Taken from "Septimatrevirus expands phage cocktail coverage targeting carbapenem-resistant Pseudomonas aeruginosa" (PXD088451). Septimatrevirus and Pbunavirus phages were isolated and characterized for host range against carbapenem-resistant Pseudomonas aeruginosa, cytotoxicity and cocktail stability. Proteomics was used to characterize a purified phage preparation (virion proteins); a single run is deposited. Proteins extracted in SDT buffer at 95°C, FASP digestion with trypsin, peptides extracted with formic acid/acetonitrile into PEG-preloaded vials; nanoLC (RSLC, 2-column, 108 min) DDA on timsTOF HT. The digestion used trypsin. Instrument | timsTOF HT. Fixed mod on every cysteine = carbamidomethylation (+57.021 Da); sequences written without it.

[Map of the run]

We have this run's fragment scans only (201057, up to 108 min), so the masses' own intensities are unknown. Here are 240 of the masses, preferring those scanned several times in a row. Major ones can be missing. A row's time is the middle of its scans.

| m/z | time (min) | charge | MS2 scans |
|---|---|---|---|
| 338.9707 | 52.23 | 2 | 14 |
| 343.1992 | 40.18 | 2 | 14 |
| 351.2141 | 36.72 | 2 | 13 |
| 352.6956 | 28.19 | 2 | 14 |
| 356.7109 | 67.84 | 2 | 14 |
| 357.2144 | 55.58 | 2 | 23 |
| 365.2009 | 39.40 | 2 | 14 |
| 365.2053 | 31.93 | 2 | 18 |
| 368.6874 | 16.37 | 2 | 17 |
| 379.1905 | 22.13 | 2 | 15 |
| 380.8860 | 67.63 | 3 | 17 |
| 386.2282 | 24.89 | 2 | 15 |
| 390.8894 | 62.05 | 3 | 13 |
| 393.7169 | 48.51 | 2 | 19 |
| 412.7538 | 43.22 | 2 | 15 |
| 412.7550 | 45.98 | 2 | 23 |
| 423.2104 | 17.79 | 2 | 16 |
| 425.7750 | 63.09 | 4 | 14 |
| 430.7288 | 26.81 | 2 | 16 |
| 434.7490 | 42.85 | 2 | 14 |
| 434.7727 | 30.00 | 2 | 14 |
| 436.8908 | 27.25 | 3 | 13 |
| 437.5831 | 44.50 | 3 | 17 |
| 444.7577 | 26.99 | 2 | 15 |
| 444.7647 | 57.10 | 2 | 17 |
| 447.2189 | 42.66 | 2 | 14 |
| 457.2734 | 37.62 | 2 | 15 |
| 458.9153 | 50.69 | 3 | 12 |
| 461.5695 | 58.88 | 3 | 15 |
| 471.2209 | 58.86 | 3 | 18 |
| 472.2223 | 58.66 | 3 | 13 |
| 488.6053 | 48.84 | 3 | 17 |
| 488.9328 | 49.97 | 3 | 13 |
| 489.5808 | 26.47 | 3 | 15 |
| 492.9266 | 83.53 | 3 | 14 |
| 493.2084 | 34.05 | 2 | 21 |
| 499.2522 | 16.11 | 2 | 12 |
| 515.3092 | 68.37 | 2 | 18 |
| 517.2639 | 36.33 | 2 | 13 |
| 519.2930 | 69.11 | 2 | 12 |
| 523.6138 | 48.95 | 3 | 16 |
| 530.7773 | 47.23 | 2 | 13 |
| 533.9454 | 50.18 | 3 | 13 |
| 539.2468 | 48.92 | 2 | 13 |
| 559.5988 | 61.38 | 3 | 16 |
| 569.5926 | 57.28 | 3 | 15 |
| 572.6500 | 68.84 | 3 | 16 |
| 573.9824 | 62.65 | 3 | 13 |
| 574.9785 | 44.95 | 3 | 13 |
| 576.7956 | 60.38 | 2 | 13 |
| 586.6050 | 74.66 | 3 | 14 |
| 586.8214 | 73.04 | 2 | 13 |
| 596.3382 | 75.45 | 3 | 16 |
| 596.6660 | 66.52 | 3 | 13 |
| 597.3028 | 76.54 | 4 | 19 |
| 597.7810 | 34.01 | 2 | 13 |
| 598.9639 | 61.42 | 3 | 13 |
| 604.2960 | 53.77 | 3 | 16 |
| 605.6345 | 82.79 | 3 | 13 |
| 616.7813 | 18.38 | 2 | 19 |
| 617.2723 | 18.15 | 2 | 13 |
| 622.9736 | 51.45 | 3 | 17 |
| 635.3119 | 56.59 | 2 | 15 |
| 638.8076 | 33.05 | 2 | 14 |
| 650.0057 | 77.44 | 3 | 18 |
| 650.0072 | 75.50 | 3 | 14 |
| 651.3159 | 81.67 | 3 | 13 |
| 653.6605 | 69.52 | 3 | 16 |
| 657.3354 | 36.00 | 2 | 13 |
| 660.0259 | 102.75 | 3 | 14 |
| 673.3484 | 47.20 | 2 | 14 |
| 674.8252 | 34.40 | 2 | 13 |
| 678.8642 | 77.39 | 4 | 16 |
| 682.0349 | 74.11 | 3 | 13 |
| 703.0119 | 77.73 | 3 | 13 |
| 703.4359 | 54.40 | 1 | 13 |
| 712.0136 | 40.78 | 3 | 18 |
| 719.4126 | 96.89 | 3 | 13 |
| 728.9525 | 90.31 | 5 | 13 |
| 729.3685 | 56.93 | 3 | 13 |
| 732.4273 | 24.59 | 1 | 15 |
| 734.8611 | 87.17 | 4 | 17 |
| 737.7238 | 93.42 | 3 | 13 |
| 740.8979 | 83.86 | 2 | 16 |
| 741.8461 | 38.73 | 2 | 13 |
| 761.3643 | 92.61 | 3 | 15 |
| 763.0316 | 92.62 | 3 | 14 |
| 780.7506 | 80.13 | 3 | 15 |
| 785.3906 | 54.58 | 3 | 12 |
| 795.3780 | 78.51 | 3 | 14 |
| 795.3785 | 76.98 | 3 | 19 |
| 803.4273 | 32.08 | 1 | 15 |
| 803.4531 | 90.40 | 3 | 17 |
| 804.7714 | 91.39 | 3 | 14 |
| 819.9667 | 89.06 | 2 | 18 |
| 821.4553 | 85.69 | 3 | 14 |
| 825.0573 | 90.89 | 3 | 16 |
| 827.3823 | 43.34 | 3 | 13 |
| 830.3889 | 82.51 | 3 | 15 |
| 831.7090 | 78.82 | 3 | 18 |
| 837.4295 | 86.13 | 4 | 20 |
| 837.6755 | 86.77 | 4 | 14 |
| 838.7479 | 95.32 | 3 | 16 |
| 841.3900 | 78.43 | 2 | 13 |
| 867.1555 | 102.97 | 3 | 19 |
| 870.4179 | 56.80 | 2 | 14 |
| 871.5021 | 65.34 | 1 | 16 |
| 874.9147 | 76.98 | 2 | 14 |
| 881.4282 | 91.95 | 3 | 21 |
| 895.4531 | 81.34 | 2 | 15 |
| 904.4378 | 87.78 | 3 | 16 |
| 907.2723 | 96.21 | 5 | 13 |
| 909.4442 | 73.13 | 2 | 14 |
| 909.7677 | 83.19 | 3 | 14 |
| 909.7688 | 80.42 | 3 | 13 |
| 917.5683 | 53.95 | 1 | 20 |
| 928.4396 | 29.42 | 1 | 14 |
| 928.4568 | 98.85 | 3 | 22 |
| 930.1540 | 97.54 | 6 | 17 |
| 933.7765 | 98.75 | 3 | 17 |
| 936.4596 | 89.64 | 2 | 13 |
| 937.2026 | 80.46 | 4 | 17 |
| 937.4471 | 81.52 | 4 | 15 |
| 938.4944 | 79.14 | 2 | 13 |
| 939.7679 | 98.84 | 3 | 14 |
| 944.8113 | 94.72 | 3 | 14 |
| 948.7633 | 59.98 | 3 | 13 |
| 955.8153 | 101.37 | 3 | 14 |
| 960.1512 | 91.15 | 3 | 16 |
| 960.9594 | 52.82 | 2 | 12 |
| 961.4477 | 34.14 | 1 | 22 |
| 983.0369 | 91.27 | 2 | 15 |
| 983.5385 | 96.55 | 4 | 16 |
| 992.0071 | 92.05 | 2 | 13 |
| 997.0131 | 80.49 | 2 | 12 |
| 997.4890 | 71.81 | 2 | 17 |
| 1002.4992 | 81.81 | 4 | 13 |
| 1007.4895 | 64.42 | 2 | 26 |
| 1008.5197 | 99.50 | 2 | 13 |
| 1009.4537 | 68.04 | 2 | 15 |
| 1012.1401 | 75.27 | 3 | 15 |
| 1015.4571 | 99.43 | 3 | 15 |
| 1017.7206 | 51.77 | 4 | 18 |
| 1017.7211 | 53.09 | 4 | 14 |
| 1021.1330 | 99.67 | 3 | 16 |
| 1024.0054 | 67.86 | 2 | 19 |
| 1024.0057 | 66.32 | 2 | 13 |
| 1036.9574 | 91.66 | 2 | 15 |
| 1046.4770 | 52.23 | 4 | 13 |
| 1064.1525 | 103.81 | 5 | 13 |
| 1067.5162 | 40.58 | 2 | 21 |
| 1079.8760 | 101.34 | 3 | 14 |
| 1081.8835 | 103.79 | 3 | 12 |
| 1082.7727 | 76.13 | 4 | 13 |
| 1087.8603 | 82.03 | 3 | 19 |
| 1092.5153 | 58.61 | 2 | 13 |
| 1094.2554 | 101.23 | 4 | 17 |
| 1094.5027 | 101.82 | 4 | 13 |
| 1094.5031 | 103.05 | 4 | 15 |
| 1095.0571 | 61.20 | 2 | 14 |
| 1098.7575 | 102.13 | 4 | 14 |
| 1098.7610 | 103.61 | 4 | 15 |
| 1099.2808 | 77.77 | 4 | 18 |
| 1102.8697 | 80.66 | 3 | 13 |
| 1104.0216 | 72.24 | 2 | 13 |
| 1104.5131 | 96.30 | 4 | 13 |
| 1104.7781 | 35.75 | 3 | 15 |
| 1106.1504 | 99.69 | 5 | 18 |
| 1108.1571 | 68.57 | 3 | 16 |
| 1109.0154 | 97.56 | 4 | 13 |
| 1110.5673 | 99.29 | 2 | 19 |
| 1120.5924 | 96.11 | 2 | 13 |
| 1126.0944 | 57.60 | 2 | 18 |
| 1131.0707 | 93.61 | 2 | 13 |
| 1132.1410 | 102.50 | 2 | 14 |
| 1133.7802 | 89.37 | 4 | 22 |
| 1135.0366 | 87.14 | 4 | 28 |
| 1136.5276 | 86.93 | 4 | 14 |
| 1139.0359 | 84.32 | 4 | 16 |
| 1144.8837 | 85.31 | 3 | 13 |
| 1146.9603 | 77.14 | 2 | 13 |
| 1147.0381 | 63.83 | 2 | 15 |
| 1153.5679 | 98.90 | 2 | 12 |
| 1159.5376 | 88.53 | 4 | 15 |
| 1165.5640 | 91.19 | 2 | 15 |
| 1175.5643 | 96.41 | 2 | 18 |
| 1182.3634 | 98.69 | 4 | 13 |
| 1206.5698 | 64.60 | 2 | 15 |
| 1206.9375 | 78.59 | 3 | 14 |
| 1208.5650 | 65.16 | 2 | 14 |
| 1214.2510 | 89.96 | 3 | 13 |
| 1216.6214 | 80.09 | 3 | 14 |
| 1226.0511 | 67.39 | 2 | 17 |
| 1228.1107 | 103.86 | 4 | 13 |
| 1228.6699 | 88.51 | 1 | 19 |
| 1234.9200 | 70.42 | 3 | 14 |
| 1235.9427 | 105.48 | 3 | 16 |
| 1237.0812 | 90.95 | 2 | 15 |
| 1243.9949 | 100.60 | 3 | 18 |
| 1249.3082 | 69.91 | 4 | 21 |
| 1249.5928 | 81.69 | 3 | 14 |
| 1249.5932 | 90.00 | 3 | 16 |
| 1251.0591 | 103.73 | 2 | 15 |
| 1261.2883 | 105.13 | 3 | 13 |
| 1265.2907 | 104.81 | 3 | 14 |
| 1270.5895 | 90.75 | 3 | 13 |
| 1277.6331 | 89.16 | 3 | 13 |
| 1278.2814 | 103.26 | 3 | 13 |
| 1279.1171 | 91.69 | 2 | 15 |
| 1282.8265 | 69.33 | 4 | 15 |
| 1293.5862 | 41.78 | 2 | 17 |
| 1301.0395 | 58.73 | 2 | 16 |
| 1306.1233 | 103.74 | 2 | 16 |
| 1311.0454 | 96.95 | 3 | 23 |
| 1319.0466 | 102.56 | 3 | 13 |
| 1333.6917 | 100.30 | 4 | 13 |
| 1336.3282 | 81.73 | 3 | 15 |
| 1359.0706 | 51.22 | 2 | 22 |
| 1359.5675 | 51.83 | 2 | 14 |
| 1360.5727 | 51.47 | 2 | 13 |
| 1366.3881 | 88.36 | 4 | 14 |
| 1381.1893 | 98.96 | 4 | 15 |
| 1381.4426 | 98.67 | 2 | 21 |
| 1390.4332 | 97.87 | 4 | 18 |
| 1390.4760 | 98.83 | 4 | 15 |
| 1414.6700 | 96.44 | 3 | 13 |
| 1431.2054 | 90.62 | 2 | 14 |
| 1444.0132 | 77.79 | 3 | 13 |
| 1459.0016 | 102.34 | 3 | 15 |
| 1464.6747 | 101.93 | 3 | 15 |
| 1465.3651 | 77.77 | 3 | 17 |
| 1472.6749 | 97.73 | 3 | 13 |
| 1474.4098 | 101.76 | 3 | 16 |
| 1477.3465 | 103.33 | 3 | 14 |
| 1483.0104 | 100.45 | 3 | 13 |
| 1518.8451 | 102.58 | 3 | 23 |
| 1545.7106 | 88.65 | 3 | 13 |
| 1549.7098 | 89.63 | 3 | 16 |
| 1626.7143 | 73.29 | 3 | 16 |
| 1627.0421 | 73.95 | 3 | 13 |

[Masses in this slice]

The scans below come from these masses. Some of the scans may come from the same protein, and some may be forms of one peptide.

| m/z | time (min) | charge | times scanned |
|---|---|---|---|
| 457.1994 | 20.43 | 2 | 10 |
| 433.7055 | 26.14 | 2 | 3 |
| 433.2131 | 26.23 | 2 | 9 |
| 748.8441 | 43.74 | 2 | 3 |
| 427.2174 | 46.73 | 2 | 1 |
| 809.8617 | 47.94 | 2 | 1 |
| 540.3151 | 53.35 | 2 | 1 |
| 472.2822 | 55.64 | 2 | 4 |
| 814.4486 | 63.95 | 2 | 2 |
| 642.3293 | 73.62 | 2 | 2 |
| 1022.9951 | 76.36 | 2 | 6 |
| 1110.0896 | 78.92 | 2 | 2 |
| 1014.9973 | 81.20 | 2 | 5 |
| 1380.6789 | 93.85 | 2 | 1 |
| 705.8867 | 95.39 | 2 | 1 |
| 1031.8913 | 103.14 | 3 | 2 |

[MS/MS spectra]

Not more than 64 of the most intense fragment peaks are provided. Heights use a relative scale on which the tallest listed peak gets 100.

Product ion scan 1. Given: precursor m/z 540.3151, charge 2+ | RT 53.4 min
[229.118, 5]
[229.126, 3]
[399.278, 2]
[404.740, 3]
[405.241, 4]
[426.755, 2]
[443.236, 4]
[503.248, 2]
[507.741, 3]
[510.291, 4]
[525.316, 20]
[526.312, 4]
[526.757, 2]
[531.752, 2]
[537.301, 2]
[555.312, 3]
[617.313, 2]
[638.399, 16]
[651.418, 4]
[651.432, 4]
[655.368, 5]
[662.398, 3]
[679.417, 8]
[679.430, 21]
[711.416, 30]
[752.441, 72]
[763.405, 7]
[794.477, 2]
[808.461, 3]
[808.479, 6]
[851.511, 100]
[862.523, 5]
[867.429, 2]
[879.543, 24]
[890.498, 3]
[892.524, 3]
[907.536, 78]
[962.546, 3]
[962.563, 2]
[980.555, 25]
Peak annotations: y8 at 851.511, b8 at 907.536, y7 at 752.441, b6 at 711.416, y9 at 980.555, a8 at 879.543, y5 at 525.316, y6 at 638.399, b2 at 229.118, y9-H2O at 962.546, b7²⁺ at 404.740, b5 at 555.312, b5-H2O at 537.301
Likeliest peptide: VEVNLRPVPG
Assignment confidence: 0.99
Also possible: none in contention

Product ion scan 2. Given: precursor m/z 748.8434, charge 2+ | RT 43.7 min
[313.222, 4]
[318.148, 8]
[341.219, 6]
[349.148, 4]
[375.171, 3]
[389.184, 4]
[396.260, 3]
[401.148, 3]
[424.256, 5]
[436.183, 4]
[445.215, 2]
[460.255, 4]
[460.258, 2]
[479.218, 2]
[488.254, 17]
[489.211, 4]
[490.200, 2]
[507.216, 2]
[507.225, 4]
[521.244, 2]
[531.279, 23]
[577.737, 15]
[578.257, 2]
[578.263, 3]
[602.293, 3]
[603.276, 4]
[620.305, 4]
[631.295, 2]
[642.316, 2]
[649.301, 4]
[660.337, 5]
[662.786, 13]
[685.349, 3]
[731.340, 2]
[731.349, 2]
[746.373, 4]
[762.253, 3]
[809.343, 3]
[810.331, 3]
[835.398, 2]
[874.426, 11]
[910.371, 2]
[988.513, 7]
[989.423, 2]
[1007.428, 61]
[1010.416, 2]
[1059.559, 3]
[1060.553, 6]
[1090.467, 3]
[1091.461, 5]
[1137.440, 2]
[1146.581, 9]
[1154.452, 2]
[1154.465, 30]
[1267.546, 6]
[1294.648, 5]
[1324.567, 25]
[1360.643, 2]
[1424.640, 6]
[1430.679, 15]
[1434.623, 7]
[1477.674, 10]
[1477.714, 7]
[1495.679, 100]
Peak annotations: nothing assigned
Likeliest peptide: unknown
Seems to contain ions of: AVGIM[+15.9949]PTCAGCDVK/2 at m/z 747.84, with b4 at 341.219, b5 at 488.254, y5 at 578.263, y6 at 649.301, y8 at 910.371, y9 at 1007.428, y10 at 1154.465, y11 at 1267.546, y12 at 1324.567

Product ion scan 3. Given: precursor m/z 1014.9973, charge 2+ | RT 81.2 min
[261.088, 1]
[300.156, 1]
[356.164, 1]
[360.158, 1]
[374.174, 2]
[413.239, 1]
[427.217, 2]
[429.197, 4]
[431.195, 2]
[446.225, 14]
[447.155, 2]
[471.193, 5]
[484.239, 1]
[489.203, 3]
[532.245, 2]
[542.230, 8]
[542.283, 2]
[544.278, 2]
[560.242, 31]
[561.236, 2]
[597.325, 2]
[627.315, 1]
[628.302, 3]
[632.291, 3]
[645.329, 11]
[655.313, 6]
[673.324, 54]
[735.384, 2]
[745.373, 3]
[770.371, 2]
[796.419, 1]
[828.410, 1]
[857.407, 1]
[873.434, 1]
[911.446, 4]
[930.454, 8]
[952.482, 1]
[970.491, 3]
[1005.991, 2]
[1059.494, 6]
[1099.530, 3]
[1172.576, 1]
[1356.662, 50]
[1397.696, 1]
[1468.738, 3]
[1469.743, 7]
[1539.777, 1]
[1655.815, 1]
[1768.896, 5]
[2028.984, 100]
Peak annotations: p at 2028.984, b6 at 673.324, y13 at 1356.662, b5 at 560.242, y4 at 446.225, a6 at 645.329, b5-H2O at 542.230, y9 at 930.454, y14 at 1469.743, y10 at 1059.494, b6-H2O at 655.313, y17 at 1768.896, b4-H2O at 471.193, y4-NH3 at 429.197, y6 at 632.291, y7 at 745.373, b14 at 1468.738, b9 at 970.491, b4 at 489.203, b10 at 1099.530, a5 at 532.245, b3 at 374.174, int PSLE at 427.217, p-H2O²⁺ at 1005.991, b7 at 770.371, y14²⁺ at 735.384, int MLDA at 431.195, y16 at 1655.815, b3-H2O at 356.164, int PSLEG at 484.239, int LDA at 300.156, int MLD at 360.158, b2 at 261.088, y11 at 1172.576, b9-H2O at 952.482, int LDAL at 413.239, y8 at 873.434, b8 at 857.407, y16²⁺ at 828.410, b13 at 1397.696
Likeliest peptide: EMLDALPSLEGQLADPDSK
Assignment confidence: 0.99
Also possible: none in contention

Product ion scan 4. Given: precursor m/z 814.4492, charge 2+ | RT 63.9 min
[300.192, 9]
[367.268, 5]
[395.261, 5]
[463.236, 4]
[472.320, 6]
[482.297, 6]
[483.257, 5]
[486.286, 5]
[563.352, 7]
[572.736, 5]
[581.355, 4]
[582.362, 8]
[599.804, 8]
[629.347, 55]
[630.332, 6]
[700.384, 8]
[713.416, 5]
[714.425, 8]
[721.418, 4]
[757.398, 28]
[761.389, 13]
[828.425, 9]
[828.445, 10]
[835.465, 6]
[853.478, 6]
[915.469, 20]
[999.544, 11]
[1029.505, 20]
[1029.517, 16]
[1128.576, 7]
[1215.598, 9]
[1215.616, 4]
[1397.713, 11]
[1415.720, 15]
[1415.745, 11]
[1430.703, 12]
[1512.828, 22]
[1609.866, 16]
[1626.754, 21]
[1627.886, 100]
Peak annotations: p at 1627.886, y5 at 629.347, y7 at 757.398, b15 at 1512.828, y9 at 915.469, y10 at 1029.517, y14 at 1415.720, y14-H2O at 1397.713, b11 at 999.544, y8 at 828.445, b3 at 300.192, y6 at 700.384, y12-NH3²⁺ at 599.804, y11 at 1128.576, b9-H2O at 853.478, b5-H2O at 482.297, b4-H2O at 395.261, b7 at 713.416, b6-H2O at 581.355, y12 at 1215.616
Likeliest peptide: LVSLSVNSAGAPRPYP
Assignment confidence: 0.99
Also possible: none in contention

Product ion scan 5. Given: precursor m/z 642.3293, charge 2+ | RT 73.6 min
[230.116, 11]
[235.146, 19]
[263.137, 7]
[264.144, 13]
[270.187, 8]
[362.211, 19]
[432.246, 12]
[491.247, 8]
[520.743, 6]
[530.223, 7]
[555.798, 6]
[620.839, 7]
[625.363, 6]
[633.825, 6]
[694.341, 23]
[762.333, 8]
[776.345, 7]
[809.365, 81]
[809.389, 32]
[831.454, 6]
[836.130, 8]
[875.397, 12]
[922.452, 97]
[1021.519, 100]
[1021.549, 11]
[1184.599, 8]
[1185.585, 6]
Peak annotations: y9 at 1021.519, y8 at 922.452, y7 at 809.365, y6 at 694.341, a2 at 235.146, b3 at 362.211, y4 at 432.246, y10 at 1184.599, int YVLD at 491.247, b2 at 263.137, p-NH3²⁺ at 633.825
Likeliest peptide: VYVLDFDGDIK
Assignment confidence: 0.99
Also possible: none in contention

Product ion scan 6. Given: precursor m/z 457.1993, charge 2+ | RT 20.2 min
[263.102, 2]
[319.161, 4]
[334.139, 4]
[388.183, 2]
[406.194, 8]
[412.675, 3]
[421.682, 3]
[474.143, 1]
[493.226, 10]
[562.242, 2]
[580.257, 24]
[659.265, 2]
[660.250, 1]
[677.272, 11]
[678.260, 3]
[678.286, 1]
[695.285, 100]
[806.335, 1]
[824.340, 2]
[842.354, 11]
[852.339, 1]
Peak annotations: y7 at 695.285, y6 at 580.257, y8 at 842.354, y7-H2O at 677.272, y5 at 493.226, y4 at 406.194, y3 at 319.161, b3 at 334.139, y8²⁺ at 421.682, y7-NH3 at 678.260, y8-H2O²⁺ at 412.675, y4-H2O at 388.183, y6-H2O at 562.242, y8-H2O at 824.340, int FD at 263.102
Likeliest peptide: AFDSSSDGK
Assignment confidence: 0.99
Also possible: none in contention

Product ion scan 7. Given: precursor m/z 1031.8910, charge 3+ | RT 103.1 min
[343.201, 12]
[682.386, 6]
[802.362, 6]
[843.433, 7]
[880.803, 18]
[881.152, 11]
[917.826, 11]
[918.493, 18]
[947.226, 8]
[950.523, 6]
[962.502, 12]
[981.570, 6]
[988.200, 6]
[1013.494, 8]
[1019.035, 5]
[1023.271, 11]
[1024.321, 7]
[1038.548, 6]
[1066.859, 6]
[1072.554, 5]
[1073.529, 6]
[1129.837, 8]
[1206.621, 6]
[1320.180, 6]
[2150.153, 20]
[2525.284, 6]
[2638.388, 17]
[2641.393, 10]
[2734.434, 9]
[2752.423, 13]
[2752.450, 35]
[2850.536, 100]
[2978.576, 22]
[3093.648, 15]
Peak annotations: b25 at 2850.536, b26 at 2978.576, b19 at 2150.153, b23 at 2638.388, p at 3093.648, y3 at 343.201, b17²⁺ at 962.502, b24-NH3 at 2734.434, b22 at 2525.284, b18²⁺ at 1019.035
Likeliest peptide: QVQQTLEQEEGKPLVTDLLFNNLIVQP
Assignment confidence: 0.90
Also possible: none in contention

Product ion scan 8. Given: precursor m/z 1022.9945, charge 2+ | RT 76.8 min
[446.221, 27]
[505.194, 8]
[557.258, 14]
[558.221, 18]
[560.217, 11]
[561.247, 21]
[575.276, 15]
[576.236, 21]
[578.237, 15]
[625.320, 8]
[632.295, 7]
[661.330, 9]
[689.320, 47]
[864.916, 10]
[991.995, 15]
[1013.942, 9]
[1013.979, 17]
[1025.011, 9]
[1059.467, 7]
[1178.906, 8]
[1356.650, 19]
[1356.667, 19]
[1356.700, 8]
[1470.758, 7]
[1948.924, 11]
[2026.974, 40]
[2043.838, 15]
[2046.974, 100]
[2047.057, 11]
Against scan 3, the neutral mass is about 15.99 Da heavier. Recurring here: that scan's y4, y6 and y13. Moved by the same mass: scan 3's b4 to 505.194, b5 to 576.236, b6 to 689.320.
Peak annotations: b6 at 689.320, y4 at 446.221, b5 at 576.236, y5 at 561.247, y13 at 1356.667, b5-H2O at 558.221, p-H2O²⁺ at 1013.979, b4 at 505.194, b6-CH4SO at 625.320, y6 at 632.295
Likeliest peptide: EM[+15.9949]LDALPSLEGQLADPDSK
Assignment confidence: 0.90
Also possible: none in contention

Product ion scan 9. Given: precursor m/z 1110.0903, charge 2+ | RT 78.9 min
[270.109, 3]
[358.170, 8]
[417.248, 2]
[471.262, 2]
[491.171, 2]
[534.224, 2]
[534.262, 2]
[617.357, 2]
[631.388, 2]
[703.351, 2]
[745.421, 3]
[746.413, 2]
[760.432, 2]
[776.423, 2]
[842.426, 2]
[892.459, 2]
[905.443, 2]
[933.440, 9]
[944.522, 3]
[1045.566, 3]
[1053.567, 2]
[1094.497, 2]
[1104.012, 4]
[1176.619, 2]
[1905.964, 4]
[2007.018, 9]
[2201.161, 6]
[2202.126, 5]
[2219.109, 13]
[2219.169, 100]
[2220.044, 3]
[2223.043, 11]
Peak annotations: p at 2219.169, y19 at 2007.018, y18 at 1905.964, y6 at 745.421, y8 at 944.522, y9 at 1045.566, b6 at 631.388, y5 at 617.357, y3 at 417.248, b7 at 746.413, b8-H2O at 842.426
Likeliest peptide: LVTGLFDNSAGVTQAQSLEIR
Assignment confidence: 0.90
Also possible: none in contention

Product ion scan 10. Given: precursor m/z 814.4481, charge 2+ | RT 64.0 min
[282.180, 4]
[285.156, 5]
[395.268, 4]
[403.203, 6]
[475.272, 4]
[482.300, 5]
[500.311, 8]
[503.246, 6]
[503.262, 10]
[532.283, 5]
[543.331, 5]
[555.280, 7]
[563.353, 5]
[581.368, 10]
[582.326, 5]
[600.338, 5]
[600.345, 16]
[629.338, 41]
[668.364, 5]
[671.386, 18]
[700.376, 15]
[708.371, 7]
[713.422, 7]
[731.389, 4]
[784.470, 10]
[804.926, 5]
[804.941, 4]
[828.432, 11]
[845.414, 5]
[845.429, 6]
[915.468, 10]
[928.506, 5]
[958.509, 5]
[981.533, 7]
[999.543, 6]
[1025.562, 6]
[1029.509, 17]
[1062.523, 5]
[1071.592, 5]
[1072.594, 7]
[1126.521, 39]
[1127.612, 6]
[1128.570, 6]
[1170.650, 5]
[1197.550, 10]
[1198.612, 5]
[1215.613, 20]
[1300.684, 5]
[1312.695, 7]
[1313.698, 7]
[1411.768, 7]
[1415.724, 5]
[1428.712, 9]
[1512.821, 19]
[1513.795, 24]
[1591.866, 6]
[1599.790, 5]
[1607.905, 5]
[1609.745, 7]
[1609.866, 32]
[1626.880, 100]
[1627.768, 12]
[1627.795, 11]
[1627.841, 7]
Same precursor as scan 4 and at about the same time. Shared peaks include scan 4's y5, y6, y8, y9, y10, y11, y12 and y14.
Peak annotations: y5 at 629.338, y12 at 1215.613, b15 at 1512.821, y10 at 1029.509, y6 at 700.376, y8 at 828.432, b6-H2O at 581.368, y9 at 915.468, b5 at 500.311, y14²⁺ at 708.371, b7 at 713.422, b11-H2O at 981.533, y11 at 1128.570, b11 at 999.543, y14 at 1415.724, y4 at 532.283, b5-H2O at 482.300, b10 at 928.506, b3-H2O at 282.180, b4-H2O at 395.268
Likeliest peptide: LVSLSVNSAGAPRPYP
Assignment confidence: 0.99
Also possible: none in contention

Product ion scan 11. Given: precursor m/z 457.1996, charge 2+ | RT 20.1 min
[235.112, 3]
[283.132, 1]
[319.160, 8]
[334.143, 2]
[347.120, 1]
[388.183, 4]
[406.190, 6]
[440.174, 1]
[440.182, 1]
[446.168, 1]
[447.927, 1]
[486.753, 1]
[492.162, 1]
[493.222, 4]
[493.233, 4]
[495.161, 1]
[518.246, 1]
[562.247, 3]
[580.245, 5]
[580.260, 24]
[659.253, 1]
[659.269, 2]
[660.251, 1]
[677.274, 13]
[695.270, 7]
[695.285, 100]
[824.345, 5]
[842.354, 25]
The same precursor as scan 6 and at about the same time. Shared peaks include that scan's b3, y3, y4, y5, y6, y7 and y8.
Peak annotations: y7 at 695.285, y8 at 842.354, y6 at 580.260, y7-H2O at 677.274, y3 at 319.160, y4 at 406.190, y8-H2O at 824.345, y5 at 493.222, y4-H2O at 388.183, y6-H2O at 562.247, b3 at 334.143, int SSDG at 347.120
Likeliest peptide: AFDSSSDGK
Assignment confidence: 0.99
Also possible: none in contention

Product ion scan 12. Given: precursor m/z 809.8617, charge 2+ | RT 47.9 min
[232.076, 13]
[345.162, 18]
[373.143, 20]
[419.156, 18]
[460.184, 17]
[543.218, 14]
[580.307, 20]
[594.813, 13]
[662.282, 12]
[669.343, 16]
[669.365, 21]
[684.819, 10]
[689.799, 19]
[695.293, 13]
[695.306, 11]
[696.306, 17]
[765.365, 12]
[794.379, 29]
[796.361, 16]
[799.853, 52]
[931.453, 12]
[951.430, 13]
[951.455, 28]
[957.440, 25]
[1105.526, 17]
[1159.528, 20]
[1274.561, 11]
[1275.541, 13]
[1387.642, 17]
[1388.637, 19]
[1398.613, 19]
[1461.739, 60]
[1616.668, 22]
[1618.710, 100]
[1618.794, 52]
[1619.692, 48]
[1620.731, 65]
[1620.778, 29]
Peak annotations: p at 1618.710, y7 at 794.379, y8 at 957.440, y10 at 1159.528, y12+i at 1388.637, b3 at 345.162, y12 at 1387.642, b4 at 460.184, b5-H2O at 543.218, b2 at 232.076, b6 at 662.282, y11 at 1274.561, y6 at 695.306
Likeliest peptide: CAIDTTYVTECSAK
Assignment confidence: 0.90
Also possible: none in contention

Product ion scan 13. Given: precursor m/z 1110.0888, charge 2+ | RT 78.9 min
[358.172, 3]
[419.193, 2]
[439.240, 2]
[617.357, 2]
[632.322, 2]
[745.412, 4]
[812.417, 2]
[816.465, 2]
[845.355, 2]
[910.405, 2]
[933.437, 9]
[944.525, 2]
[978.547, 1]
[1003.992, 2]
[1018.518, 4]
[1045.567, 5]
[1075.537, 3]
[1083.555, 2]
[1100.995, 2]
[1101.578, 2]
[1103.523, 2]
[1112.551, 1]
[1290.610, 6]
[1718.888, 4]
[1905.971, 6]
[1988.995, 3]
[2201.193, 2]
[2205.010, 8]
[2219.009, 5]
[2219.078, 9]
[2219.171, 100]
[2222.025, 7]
The same precursor as scan 9 and at about the same time. Shared peaks include that scan's y5, y6, y8, y9 and y18.
Peak annotations: p at 2219.171, y18 at 1905.971, y9 at 1045.567, b10 at 1018.518, y6 at 745.412, y19-H2O at 1988.995, b11 at 1075.537, y8 at 944.525, p-NH3²⁺ at 1101.578, y7 at 816.465, y19²⁺ at 1003.992, y5 at 617.357
Likeliest peptide: LVTGLFDNSAGVTQAQSLEIR
Assignment confidence: 0.90
Also possible: none in contention

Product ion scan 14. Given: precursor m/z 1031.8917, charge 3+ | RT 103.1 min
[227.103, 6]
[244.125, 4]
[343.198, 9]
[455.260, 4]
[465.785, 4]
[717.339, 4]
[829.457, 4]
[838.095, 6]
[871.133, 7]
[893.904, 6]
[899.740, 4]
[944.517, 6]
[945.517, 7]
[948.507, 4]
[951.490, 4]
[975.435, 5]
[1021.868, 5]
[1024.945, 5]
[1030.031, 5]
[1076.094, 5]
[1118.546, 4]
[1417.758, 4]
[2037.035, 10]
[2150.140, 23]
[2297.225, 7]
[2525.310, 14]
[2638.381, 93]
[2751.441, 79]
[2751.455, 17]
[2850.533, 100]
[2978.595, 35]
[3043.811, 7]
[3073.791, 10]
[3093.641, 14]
The same precursor as scan 7 and at about the same time. Shared peaks include scan 7's b19, b22, b23, b25, b26 and y3.
Peak annotations: b25 at 2850.533, b23 at 2638.381, b26 at 2978.595, b19 at 2150.140, b24 at 2751.455, b22 at 2525.310, p at 3093.641, b18 at 2037.035, y3 at 343.198, b20 at 2297.225, y8+i at 945.517, y8 at 944.517, y2-NH3 at 227.103, int NNLI at 455.260, y2 at 244.125
Likeliest peptide: QVQQTLEQEEGKPLVTDLLFNNLIVQP
Assignment confidence: 0.90
Also possible: none in contention

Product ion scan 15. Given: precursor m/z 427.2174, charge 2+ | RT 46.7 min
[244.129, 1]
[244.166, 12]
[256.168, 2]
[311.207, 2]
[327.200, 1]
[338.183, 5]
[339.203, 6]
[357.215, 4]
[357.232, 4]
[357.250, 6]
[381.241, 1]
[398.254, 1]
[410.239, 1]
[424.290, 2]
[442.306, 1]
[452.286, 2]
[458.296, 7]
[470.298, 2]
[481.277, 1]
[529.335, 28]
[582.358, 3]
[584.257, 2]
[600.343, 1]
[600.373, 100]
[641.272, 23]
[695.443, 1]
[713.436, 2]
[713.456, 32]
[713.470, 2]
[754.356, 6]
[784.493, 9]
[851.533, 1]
Peak annotations: y5 at 641.272, y6 at 754.356, y2 at 338.183, y4 at 584.257
Likeliest peptide: VLGMDYR
Assignment confidence: 0.90
Also possible: none in contention

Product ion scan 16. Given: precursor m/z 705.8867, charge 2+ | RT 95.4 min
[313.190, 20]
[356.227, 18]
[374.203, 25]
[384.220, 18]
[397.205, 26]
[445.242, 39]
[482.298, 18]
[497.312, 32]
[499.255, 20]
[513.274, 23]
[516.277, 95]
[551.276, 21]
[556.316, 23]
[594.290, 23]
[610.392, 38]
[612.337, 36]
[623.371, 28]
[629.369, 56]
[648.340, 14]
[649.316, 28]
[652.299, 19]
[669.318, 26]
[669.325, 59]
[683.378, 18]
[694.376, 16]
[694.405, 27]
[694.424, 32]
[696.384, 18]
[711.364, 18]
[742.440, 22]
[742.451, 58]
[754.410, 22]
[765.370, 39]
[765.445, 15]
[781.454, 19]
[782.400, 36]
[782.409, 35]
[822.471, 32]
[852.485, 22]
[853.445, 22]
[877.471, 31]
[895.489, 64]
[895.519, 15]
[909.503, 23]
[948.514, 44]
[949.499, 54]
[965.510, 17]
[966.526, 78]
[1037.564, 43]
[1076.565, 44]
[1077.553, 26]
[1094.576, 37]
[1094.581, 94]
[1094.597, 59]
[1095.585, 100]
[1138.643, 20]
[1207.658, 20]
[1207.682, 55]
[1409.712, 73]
Peak annotations: b12+i at 1095.585, y6 at 516.277, b12 at 1094.581, b10 at 966.526, b9 at 895.489, y8 at 742.451, y7 at 629.369, b10-NH3 at 949.499, b10-H2O at 948.514, b12-H2O at 1076.565, b11 at 1037.564, y5 at 445.242, b8-NH3 at 765.370, b8 at 782.400, y7-NH3 at 612.337, b9-H2O at 877.471, int PLGEIL at 623.371, int PLGE at 397.205, b7 at 669.318, b12-NH3 at 1077.553, y4 at 374.203, a8 at 754.410, y6-NH3 at 499.255, b13 at 1207.658, y12 at 1138.643, b7-NH3 at 652.299
Likeliest peptide: ANSPLGEILAAGLAN
Assignment confidence: 0.99
Also possible: none in contention

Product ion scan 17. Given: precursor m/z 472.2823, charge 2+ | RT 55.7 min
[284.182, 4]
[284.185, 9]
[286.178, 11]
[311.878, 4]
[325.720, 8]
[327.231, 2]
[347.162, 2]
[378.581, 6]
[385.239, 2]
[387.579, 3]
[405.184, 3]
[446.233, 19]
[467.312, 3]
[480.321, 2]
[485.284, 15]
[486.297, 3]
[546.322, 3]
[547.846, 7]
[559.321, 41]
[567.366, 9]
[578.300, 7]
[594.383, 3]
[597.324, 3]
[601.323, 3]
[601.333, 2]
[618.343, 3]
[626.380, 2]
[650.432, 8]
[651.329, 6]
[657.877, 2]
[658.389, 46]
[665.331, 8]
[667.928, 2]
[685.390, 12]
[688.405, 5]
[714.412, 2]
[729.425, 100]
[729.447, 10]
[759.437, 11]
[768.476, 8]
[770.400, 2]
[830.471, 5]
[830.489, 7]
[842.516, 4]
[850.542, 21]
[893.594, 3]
Peak annotations: y7 at 729.425, y6 at 658.389, y5 at 559.321, y4 at 446.233, b3 at 286.178, y8 at 842.516, b5-H2O at 480.321, b4 at 385.239, y3 at 347.162
Likeliest peptide: TLAVLVDGR
Assignment confidence: 0.95
Also possible: none in contention

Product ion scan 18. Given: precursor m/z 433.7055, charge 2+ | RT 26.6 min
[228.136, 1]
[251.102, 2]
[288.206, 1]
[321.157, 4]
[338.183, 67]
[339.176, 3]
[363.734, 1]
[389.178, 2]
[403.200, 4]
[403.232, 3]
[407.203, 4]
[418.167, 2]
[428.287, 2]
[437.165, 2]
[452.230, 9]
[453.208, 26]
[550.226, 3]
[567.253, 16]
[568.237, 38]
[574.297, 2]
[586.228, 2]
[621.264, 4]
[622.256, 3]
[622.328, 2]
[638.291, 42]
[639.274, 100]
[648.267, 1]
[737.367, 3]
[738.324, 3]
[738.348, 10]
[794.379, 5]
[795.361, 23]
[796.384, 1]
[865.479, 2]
Peak annotations: y5 at 639.274, y2 at 338.183, y4 at 568.237, y3 at 453.208, y7 at 795.361, y6 at 738.348, y5-H2O at 621.264, y2-NH3 at 321.157, y5-NH3 at 622.256, y4-H2O at 550.226, y7-H2O²⁺ at 389.178, b3 at 228.136
Likeliest peptide: AGVADN[+0.9840]YR
Assignment confidence: 0.99
Also possible: none in contention

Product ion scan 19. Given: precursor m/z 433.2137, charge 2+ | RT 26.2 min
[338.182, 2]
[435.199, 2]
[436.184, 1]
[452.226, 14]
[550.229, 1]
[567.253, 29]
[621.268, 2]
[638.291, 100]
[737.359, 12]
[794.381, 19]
Against scan 18, this peptide measures about 0.98 Da lighter. The peaks in common include scan 18's y2. Shifted by that mass: scan 18's y3 to 452.226, y4 to 567.253, y5 to 638.291, y6 to 737.359, y7 to 794.381.
Peak annotations: y5 at 638.291, y4 at 567.253, y7 at 794.381, y3 at 452.226, y6 at 737.359, y5-NH3 at 621.268, y3-NH3 at 435.199, y2 at 338.182, y4-NH3 at 550.229
Likeliest peptide: AGVADNYR
Assignment confidence: 0.99
Also possible: none in contention

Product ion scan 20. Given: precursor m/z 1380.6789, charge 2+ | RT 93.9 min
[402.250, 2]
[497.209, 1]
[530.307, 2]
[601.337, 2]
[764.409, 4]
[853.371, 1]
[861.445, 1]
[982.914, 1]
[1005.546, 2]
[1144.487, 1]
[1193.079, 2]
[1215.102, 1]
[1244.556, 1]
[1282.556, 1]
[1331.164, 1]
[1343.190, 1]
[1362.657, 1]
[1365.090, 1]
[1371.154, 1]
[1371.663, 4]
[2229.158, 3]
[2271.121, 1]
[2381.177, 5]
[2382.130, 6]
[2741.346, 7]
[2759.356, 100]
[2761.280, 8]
Peak annotations: y7 at 764.409, p-H2O²⁺ at 1371.663, y5 at 530.307, y9 at 1005.546, y4 at 402.250, y6 at 601.337, b7 at 853.371, b9 at 1144.487, b4 at 497.209
Likeliest peptide: FDAYQLDYQVNDGLLLQYAQGGLR
Assignment confidence: 0.90
Also possible: none in contention

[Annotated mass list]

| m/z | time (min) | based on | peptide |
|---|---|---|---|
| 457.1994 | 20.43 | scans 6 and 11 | AFDSSSDGK |
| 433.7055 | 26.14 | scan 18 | AGVADN[+0.9840]YR |
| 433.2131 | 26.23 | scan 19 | AGVADNYR |
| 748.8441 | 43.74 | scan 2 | unlabelled |
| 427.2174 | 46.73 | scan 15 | VLGMDYR |
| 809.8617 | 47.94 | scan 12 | CAIDTTYVTECSAK |
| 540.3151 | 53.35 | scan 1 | VEVNLRPVPG |
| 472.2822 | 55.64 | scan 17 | TLAVLVDGR |
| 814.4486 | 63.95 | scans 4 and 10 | LVSLSVNSAGAPRPYP |
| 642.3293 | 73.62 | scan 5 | VYVLDFDGDIK |
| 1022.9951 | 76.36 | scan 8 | EM[+15.9949]LDALPSLEGQLADPDSK |
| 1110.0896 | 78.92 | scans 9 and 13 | LVTGLFDNSAGVTQAQSLEIR |
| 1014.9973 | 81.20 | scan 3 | EMLDALPSLEGQLADPDSK |
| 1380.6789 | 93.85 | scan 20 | FDAYQLDYQVNDGLLLQYAQGGLR |
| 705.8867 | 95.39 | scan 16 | ANSPLGEILAAGLAN |
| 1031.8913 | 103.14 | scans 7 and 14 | QVQQTLEQEEGKPLVTDLLFNNLIVQP |